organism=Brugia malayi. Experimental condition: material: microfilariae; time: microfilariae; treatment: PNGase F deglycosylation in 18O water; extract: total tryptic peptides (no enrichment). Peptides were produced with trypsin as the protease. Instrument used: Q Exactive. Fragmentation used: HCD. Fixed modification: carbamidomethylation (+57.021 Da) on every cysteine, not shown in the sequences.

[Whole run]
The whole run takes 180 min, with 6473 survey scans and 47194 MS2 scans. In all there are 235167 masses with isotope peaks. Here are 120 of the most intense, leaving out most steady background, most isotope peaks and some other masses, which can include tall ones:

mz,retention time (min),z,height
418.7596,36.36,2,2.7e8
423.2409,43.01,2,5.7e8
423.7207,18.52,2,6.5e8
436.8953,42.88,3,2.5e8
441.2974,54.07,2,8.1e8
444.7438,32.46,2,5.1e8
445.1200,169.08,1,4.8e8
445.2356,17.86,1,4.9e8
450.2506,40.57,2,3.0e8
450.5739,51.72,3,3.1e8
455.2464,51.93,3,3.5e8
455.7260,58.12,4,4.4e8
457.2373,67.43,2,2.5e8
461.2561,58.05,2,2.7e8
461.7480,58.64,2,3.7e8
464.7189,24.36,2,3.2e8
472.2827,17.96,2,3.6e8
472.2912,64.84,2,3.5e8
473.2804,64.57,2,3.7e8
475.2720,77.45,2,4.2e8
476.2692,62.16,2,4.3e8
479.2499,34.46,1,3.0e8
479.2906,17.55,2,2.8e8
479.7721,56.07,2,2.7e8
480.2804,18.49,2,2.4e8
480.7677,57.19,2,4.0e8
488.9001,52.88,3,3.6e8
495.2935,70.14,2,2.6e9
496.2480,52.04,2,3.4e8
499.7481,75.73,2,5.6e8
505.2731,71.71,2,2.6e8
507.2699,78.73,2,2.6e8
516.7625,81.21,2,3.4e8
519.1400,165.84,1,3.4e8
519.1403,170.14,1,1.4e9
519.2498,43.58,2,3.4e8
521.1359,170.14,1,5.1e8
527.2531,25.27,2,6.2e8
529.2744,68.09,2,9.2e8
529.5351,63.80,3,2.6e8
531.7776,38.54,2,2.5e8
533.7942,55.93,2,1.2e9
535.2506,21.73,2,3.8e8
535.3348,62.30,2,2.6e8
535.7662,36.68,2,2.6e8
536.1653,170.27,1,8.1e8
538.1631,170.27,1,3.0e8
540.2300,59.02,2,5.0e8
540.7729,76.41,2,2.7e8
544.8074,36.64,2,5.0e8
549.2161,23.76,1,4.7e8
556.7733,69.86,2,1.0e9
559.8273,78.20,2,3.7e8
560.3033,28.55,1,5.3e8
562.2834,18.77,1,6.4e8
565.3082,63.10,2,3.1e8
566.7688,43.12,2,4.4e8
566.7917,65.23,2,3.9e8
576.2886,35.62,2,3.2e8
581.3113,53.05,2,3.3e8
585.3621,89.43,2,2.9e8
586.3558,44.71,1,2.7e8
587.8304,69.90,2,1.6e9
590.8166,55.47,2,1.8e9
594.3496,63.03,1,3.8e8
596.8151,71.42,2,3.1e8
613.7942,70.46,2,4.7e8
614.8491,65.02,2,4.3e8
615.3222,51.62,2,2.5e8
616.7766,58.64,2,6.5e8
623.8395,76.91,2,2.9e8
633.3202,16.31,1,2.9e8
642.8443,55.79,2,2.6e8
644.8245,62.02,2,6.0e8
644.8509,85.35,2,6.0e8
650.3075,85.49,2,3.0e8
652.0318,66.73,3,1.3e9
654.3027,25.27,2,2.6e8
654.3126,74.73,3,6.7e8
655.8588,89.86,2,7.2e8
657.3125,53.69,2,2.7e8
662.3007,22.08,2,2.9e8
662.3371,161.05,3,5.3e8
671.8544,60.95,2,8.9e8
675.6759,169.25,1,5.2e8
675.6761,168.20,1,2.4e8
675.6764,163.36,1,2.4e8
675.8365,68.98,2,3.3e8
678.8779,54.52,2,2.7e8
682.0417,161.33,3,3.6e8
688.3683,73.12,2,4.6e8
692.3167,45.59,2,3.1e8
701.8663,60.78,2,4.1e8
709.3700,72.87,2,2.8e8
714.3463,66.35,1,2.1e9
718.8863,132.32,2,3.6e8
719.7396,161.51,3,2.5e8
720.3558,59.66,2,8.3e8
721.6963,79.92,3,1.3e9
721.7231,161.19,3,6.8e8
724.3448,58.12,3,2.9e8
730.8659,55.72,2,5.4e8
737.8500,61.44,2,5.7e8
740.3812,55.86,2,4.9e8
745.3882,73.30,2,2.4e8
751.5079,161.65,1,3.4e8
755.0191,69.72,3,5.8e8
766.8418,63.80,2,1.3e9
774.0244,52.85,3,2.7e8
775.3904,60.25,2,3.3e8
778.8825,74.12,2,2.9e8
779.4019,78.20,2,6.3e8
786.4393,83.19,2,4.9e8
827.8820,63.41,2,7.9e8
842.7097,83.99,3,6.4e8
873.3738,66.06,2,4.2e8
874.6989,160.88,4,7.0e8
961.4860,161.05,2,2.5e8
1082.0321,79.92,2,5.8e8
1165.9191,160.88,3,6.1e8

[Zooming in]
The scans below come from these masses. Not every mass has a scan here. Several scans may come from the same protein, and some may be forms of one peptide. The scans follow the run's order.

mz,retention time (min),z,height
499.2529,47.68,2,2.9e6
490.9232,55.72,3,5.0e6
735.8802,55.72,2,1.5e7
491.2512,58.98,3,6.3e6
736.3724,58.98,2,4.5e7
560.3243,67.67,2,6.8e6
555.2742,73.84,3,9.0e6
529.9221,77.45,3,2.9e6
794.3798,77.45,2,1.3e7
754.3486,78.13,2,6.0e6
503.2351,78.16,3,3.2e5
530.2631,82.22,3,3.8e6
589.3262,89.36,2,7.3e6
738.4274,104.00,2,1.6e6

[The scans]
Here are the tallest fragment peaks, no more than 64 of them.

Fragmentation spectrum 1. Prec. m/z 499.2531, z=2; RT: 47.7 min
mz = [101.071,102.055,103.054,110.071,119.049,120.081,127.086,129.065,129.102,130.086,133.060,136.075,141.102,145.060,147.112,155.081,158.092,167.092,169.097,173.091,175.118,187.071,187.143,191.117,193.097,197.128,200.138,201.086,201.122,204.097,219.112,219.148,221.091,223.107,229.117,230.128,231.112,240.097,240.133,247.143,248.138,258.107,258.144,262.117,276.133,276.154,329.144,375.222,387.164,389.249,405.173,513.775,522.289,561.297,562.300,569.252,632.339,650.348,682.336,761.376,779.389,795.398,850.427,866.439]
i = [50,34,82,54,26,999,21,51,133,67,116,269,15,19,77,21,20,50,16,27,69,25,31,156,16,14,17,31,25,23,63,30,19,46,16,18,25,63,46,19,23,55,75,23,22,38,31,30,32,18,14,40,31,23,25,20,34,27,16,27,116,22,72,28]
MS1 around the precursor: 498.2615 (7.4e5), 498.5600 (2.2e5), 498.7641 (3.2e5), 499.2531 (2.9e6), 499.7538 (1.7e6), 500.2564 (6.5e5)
Matched peaks: 147.112 [y1 +K], 276.154 [y2 +E], 375.222 [y3 +V], 522.289 [y4 +F], 650.348 [y5 +Q], 779.389 [y6 +E], 850.427 [y7 +A], 219.112 [b2 +FA], 129.102 [y1-H2O], 130.086 [y1-NH3], 258.144 [y2-H2O], 632.339 [y5-H2O], 761.376 [y6-H2O], 191.117 [a2], 173.091 [internal AE-CO], 201.086 [internal AE], 201.122 [internal VE-CO], 219.148 [internal FV-CO], 229.117 [internal VE], 240.097 [internal EQ-H2O], 247.143 [internal FV], 248.138 [internal QF-CO], 258.107 [internal EQ], 276.133 [internal QF], 329.144 [internal AEQ], 387.164 [internal EQF-H2O], 405.173 [internal EQF], 101.071 [immonium Q], 102.055 [immonium E], 120.081 [immonium F]
Likeliest peptide: FAEQFVEK, 99%
Source protein: glutaminase (Bma-glna-3, A0A4E9F062)

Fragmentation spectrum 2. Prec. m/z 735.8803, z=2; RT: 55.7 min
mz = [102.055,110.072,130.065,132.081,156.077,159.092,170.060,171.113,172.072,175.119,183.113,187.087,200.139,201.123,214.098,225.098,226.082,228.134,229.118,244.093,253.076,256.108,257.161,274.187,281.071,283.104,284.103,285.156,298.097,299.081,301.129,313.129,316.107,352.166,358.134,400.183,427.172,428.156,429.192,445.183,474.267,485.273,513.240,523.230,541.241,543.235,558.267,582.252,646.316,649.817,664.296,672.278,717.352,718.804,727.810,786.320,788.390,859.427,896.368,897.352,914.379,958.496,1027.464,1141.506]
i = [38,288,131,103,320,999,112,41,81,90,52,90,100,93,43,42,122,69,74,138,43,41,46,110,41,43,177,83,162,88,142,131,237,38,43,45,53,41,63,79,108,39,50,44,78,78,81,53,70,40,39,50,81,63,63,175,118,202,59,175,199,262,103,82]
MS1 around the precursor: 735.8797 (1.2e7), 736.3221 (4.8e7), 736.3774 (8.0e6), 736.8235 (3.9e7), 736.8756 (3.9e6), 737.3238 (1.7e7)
Matched peaks: 175.119 [y1 +R], 274.187 [y2 +V], 474.267 [y4 +AE], 646.316 [y6 +GD], 717.352 [y7 +A], 788.390 [y8 +A], 859.427 [y9 +A], 958.496 [y10 +V], 229.118 [b2 +VE], 400.183 [b4 +NG], 257.161 [y2-NH3], 201.123 [a2], 102.055 [immonium E]
Likeliest peptide: VENGIVAAAGDAEVR, 99%
Source protein: Bm8320 (Bm8320, A0A0H5SE82)

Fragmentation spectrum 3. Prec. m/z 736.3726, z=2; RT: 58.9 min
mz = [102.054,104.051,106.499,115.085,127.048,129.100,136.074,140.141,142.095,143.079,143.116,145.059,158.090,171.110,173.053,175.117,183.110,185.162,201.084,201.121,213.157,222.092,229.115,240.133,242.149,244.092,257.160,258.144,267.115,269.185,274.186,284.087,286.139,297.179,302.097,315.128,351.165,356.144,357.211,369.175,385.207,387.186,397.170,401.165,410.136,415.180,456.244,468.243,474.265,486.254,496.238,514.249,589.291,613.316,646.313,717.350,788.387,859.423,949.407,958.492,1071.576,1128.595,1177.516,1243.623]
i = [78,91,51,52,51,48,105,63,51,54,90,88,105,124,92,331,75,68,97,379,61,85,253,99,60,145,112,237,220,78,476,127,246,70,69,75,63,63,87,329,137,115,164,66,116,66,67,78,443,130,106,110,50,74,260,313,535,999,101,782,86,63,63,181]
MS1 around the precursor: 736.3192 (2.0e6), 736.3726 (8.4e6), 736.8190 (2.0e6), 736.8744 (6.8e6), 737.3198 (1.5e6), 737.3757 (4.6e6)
Against scan 2, the neutral mass is about 0.98 Da heavier. Shared peaks include scan 2's y1, y2, y4, y6, y7, y8, y9 and y10. Moved by the same mass: scan 2's b4 to 401.165.
Matched peaks: 175.117 [y1 +R], 274.186 [y2 +V], 474.265 [y4 +AE], 589.291 [y5 +D], 646.313 [y6 +G], 717.350 [y7 +A], 788.387 [y8 +A], 859.423 [y9 +A], 958.492 [y10 +V], 1071.576 [y11 +I], 1128.595 [y12 +G], 1243.623 [y13 +N(deam)], 229.115 [b2 +VE], 401.165 [b4 +N(deam)G], 514.249 [b5 +I], 613.316 [b6 +V], 158.090 [y1-NH3], 257.160 [y2-NH3], 496.238 [b5-H2O], 201.121 [a2], 486.254 [a5], 115.085 [internal AA-CO], 143.079 [internal AA], 143.116 [internal GI-CO], 145.059 [internal N(deam)G-CO], 171.110 [internal GI], 173.053 [internal N(deam)G], 185.162 [internal IV-CO], 201.084 [internal AE], 213.157 [internal IV], 242.149 [internal VAA], 244.092 [internal AGD], 284.087 [internal EN(deam)G-H2O], 286.139 [internal N(deam)GI], 302.097 [internal EN(deam)G], 315.128 [internal AAGD], 385.207 [internal N(deam)GIV], 415.180 [internal EN(deam)GI], 102.054 [immonium E]
Likeliest peptide: VEN(deam)GIVAAAGDAEVR, 99%
Source protein: Bm8320 (Bm8320, A0A0H5SE82)

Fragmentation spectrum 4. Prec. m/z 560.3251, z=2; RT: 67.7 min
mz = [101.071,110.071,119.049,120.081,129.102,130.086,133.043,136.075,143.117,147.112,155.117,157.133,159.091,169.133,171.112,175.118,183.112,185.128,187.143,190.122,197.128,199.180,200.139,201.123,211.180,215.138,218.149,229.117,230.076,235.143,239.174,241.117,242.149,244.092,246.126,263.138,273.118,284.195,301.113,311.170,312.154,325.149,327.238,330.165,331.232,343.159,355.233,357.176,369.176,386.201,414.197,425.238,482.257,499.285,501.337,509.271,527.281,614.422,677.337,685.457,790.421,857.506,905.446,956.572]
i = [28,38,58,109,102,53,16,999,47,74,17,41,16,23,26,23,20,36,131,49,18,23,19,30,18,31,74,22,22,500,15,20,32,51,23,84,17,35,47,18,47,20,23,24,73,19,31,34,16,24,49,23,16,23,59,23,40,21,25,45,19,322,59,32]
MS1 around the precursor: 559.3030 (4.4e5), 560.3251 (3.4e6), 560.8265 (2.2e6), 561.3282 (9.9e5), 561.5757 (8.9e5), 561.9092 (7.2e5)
Matched peaks: 147.112 [y1 +K], 218.149 [y2 +A], 331.232 [y3 +I], 501.337 [y5 +GI], 614.422 [y6 +I], 685.457 [y7 +A], 857.506 [y9 +GD], 956.572 [y10 +V], 263.138 [b2 +YV], 129.102 [y1-H2O], 130.086 [y1-NH3], 200.139 [y2-H2O], 201.123 [y2-NH3], 235.143 [a2], 143.117 [internal IG-CO], 157.133 [internal AI-CO], 171.112 [internal IG], 185.128 [internal AI], 242.149 [internal AIG], 244.092 [internal GDA], 284.195 [internal IGI], 343.159 [internal VGDA], 355.233 [internal AIGI], 357.176 [internal GDAI], 136.075 [immonium Y]
Likeliest peptide: YVGDAIGIIAK, 99%
Source protein: glutaminase (Bma-glna-3, A0A4E9F062)

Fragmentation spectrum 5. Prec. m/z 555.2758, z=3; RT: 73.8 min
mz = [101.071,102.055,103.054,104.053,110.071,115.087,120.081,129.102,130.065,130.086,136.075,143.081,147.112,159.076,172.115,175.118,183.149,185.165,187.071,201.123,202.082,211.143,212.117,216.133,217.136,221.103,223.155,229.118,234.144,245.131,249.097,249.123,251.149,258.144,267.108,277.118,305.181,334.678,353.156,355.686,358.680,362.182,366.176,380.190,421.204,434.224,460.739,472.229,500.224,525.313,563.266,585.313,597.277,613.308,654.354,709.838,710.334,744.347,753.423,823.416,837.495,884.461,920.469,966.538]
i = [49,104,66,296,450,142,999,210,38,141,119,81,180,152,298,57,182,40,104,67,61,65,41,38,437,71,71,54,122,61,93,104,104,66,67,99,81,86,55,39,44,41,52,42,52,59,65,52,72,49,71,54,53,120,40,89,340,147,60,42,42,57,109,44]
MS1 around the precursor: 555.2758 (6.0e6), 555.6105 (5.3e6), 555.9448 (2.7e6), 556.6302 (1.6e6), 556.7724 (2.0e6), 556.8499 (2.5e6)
Matched peaks: 147.112 [y1 +K], 234.144 [y2 +S], 305.181 [y3 +A], 434.224 [y4 +E], 563.266 [y5 +E], 710.334 [y6 +F], 823.416 [y7 +I], 920.469 [y8 +P], 460.739 [y8++], 500.224 [b4], 613.308 [b5 +L], 744.347 [b6 +M], 421.204 [b7++ +P], 129.102 [y1-H2O], 130.086 [y1-NH3], 216.133 [y2-H2O], 472.229 [a4], 585.313 [a5], 159.076 [internal AS], 183.149 [internal PI-CO], 211.143 [internal PI], 217.136 [internal LM-CO], 223.155 [internal HL-CO], 245.131 [internal LM], 249.123 [internal FE-CO], 251.149 [internal HL], 277.118 [internal FE], 353.156 [internal SQH], 101.071 [immonium Q], 102.055 [immonium E], 104.053 [immonium M], 110.071 [immonium H], 120.081 [immonium F]
Likeliest peptide: FSQHLMPIFEEASK, 99%
Source protein: Bm9680 (Bma-erp-44.1, A0A0K0K040)

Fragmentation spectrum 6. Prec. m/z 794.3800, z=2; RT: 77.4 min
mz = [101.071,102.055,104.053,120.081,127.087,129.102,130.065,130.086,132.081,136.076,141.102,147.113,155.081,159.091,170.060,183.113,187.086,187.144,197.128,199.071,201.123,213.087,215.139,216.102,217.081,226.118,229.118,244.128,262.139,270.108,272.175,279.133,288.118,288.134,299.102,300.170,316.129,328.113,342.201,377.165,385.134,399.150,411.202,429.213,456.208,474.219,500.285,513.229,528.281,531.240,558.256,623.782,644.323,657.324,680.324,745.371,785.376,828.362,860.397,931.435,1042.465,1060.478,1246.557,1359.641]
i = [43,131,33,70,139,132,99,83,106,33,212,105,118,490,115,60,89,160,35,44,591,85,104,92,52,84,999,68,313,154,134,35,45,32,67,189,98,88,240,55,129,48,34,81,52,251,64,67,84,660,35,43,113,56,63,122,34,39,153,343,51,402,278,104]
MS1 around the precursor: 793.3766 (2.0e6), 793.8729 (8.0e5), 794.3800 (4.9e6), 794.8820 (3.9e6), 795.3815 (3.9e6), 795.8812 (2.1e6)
Matched peaks: 147.113 [y1 +K], 262.139 [y2 +D], 377.165 [y3 +D], 474.219 [y4 +P], 531.240 [y5 +G], 644.323 [y6 +I], 745.371 [y7 +T], 860.397 [y8 +D], 931.435 [y9 +A], 1060.478 [y10 +E], 1246.557 [y11 +W], 623.782 [y11++], 1359.641 [y12 +L], 680.324 [y12++], 229.118 [b2 +VE], 342.201 [b3 +L], 528.281 [b4 +W], 657.324 [b5 +E], 129.102 [y1-H2O], 130.086 [y1-NH3], 244.128 [y2-H2O], 456.208 [y4-H2O], 513.229 [y5-H2O], 1042.465 [y10-H2O], 201.123 [a2], 500.285 [a4], 785.376 [parent-H2O++], 127.087 [internal GP-CO], 155.081 [internal GP], 187.144 [internal TI-CO], 197.128 [internal TI-H2O], 199.071 [internal DT-H2O], 213.087 [internal PD], 215.139 [internal TI], 217.081 [internal DT], 270.108 [internal GPD], 272.175 [internal LW-CO], 288.118 [internal ADT], 288.134 [internal WE-CO], 300.170 [internal LW], 316.129 [internal WE], 328.113 [internal PDD], 385.134 [internal GPDD], 411.202 [internal ELW-H2O], 429.213 [internal ELW], 558.256 [internal ELWE], 102.055 [immonium E], 159.091 [immonium W]
Likeliest peptide: VELWEADTIGPDDK, 99%
Source protein: Bm9052 (Bm9052, A0A4E9F1K3)

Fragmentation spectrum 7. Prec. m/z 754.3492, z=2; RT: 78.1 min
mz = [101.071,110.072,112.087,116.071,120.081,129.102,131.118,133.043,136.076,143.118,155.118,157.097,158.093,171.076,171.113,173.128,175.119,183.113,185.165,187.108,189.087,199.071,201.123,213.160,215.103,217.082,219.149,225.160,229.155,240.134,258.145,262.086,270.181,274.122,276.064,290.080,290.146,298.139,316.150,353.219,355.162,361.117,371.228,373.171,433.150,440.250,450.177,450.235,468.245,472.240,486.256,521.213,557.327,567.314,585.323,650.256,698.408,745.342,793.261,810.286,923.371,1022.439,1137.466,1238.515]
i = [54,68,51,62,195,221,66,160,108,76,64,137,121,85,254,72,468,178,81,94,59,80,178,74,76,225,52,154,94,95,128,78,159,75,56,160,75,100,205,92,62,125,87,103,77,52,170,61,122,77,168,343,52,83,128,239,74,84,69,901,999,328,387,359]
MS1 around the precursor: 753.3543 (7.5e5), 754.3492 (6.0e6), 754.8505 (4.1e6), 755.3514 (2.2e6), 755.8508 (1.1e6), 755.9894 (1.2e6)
Matched peaks: 175.119 [y1 +R], 290.146 [y2 +D], 450.177 [y3 +C], 521.213 [y4 +A], 650.256 [y5 +E], 810.286 [y6 +C], 923.371 [y7 +L], 1022.439 [y8 +V], 1137.466 [y9 +D], 1238.515 [y10 +T], 171.113 [b2 +LG], 270.181 [b3 +V], 371.228 [b4 +T], 486.256 [b5 +D], 585.323 [b6 +V], 698.408 [b7 +L], 158.093 [y1-NH3], 433.150 [y3-NH3], 793.261 [y6-NH3], 353.219 [b4-H2O], 468.245 [b5-H2O], 567.314 [b6-H2O], 143.118 [a2], 557.327 [a6], 745.342 [parent-H2O++], 129.102 [internal GV-CO], 157.097 [internal GV], 173.128 [internal VT-CO], 183.113 [internal VT-H2O], 185.165 [internal VL-CO], 187.108 [internal DV-CO], 189.087 [internal TD-CO], 199.071 [internal TD-H2O], 201.123 [internal VT], 213.160 [internal VL], 215.103 [internal DV], 217.082 [internal TD], 240.134 [internal GVT-H2O], 258.145 [internal GVT], 262.086 [internal CE-CO], 274.122 [internal LC], 276.064 [internal CD], 290.080 [internal CE], 298.139 [internal VTD-H2O], 316.150 [internal VTD], 361.117 [internal CEA], 373.171 [internal GVTD], 112.087 [immonium R-NH3], 133.043 [immonium C(cam)]
Likeliest peptide: LGVTDVLCEACDR, 99%
Source protein: RNA helicase (Bm13699, A0A1P6BIJ0)

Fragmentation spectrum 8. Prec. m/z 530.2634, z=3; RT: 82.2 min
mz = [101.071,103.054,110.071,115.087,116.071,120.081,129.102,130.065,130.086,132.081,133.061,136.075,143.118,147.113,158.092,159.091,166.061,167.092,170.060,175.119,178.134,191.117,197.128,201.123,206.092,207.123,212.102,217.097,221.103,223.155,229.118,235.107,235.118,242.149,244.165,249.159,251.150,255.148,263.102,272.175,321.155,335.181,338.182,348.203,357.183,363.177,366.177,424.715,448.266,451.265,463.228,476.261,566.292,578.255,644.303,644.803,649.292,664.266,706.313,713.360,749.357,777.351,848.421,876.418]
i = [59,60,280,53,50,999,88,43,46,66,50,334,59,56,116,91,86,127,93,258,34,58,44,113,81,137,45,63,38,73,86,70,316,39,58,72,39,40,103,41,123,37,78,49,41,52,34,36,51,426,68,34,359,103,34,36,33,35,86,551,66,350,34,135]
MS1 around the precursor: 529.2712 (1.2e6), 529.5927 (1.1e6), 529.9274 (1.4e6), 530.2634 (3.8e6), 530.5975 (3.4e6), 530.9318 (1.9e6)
Matched peaks: 175.119 [y1 +R], 338.182 [y2 +Y], 451.265 [y3 +L], 566.292 [y4 +D], 713.360 [y5 +F], 357.183 [y5++], 363.177 [b4], 476.261 [b5 +I], 706.313 [b7 +DD], 777.351 [b8 +A], 876.418 [b9 +V], 158.092 [y1-NH3], 321.155 [y2-NH3], 101.071 [a2], 335.181 [a4], 448.266 [a5], 749.357 [a8], 848.421 [a9], 201.123 [internal ID-CO], 207.123 [internal PH-CO], 223.155 [internal HI-CO], 229.118 [internal ID], 235.107 [internal FD-CO], 235.118 [internal PH], 251.150 [internal HI], 263.102 [internal FD], 348.203 [internal PHI], 366.177 [internal HID], 463.228 [internal PHID], 578.255 [internal PHIDD], 649.292 [internal PHIDDA], 110.071 [immonium H], 120.081 [immonium F], 136.075 [immonium Y]
Likeliest peptide: GAPHIDDAVFDLYR, 99%
Source protein: glutaminase (Bma-glna-3, A0A4E9F062)

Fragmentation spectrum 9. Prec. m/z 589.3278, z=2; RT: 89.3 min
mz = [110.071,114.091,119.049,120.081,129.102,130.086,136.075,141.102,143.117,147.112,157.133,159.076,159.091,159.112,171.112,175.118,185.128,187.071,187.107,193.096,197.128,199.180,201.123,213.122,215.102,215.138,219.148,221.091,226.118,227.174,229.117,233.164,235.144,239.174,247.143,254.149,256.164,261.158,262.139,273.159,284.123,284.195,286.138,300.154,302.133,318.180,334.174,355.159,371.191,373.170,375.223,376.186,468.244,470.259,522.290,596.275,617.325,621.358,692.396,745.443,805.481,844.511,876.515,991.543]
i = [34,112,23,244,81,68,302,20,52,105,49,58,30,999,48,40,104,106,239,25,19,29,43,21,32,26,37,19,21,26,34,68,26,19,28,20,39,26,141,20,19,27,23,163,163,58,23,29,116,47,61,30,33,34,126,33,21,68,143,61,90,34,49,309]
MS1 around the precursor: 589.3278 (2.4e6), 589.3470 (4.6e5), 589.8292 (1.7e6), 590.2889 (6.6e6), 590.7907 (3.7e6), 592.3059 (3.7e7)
Matched peaks: 147.112 [y1 +K], 262.139 [y2 +D], 375.223 [y3 +I], 522.290 [y4 +F], 621.358 [y5 +V], 692.396 [y6 +A], 805.481 [y7 +L], 876.515 [y8 +A], 991.543 [y9 +D], 187.107 [b2 +SV], 302.133 [b3 +D], 373.170 [b4 +A], 129.102 [y1-H2O], 130.086 [y1-NH3], 284.123 [b3-H2O], 355.159 [b4-H2O], 468.244 [b5-H2O], 159.112 [a2], 143.117 [internal AV-CO], 157.133 [internal AL-CO], 159.076 [internal DA-CO], 171.112 [internal AV], 185.128 [internal AL], 187.071 [internal DA], 201.123 [internal ID-CO], 215.102 [internal VD], 219.148 [internal VF-CO], 229.117 [internal ID], 233.164 [internal FI-CO], 247.143 [internal VF], 256.164 [internal ALA], 261.158 [internal FI], 284.195 [internal LAV], 286.138 [internal VDA], 300.154 [internal DAL], 318.180 [internal AVF], 371.191 [internal DALA], 376.186 [internal FID], 120.081 [immonium F]
Likeliest peptide: SVDALAVFIDK, 99%
Source protein: Bm9680 (Bma-erp-44.1, A0A0K0K040)

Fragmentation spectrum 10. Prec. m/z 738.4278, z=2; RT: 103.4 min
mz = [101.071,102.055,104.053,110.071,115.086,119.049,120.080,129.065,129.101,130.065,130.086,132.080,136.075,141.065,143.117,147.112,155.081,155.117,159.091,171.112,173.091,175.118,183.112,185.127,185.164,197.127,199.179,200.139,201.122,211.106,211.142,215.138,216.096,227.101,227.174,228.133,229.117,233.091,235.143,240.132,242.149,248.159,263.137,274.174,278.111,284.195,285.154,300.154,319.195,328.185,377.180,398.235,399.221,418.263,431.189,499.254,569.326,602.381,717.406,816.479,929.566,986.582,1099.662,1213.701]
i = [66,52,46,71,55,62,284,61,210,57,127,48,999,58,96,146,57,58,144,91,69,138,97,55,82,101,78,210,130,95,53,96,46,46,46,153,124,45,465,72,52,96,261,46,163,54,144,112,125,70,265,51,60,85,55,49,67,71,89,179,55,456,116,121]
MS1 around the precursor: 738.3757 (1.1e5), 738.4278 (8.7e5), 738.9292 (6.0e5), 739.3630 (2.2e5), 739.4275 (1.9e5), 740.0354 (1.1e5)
Matched peaks: 147.112 [y1 +K], 248.159 [y2 +T], 319.195 [y3 +A], 418.263 [y4 +V], 602.381 [y6 +LA], 717.406 [y7 +D], 816.479 [y8 +V], 929.566 [y9 +L], 986.582 [y10 +G], 1099.662 [y11 +L], 1213.701 [y12 +N], 263.137 [b2 +VY], 377.180 [b3 +N], 129.101 [y1-H2O], 130.086 [y1-NH3], 235.143 [a2], 143.117 [internal LG-CO], 155.081 [internal AT-H2O], 171.112 [internal LG], 173.091 [internal AT], 185.127 [internal LA], 200.139 [internal NL-CO], 201.122 [internal DL-CO], 228.133 [internal NL], 229.117 [internal DL], 242.149 [internal AVA], 278.111 [internal YN], 284.195 [internal LGL], 285.154 [internal NLG], 300.154 [internal DLA], 328.185 [internal LVD], 398.235 [internal NLGL], 399.221 [internal VDLA], 136.075 [immonium Y]
Likeliest peptide: VYNLGLVDLAVATK, 99%
Source protein: Bm9052 (Bm9052, A0A4E9F1K3)

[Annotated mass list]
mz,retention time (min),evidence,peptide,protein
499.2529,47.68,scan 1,FAEQFVEK,Bma-glna-3
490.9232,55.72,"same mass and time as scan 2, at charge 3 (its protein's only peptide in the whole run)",VENGIVAAAGDAEVR,Bm8320 (A0A0H5SE82) (rests on one peptide)
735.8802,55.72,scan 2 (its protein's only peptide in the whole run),VENGIVAAAGDAEVR,Bm8320 (A0A0H5SE82) (rests on one peptide)
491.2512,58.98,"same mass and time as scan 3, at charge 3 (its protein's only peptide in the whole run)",VEN(deam)GIVAAAGDAEVR,Bm8320 (A0A0H5SE82) (rests on one peptide)
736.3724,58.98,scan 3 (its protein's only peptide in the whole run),VEN(deam)GIVAAAGDAEVR,Bm8320 (A0A0H5SE82) (rests on one peptide)
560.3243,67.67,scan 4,YVGDAIGIIAK,Bma-glna-3
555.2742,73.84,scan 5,FSQHLMPIFEEASK,Bma-erp-44.1
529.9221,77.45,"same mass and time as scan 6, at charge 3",VELWEADTIGPDDK,Bm9052 (A0A4E9F1K3)
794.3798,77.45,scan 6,VELWEADTIGPDDK,Bm9052 (A0A4E9F1K3)
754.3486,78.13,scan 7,LGVTDVLCEACDR,RNA helicase (A0A1P6BIJ0)
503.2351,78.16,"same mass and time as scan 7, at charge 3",LGVTDVLCEACDR,RNA helicase (A0A1P6BIJ0)
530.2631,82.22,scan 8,GAPHIDDAVFDLYR,Bma-glna-3
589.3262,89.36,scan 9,SVDALAVFIDK,Bma-erp-44.1
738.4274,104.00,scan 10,VYNLGLVDLAVATK,Bm9052 (A0A4E9F1K3)

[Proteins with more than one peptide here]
- Scans 1, 4 and 8: 3 peptides of glutaminase (Bma-glna-3, A0A4E9F062). These scans cover residues 18-31, 96-106 and 410-417 of its 553 residues.
- Scans 5 and 9: 2 peptides of Bm9680 (Bma-erp-44.1, A0A0K0K040). These scans cover residues 97-110 and 162-172 of its 449 residues.
- Scans 6 and 10: 2 peptides of Bm9052 (Bm9052, A0A4E9F1K3). These scans cover residues 44-57 and 116-129 of its 136 residues.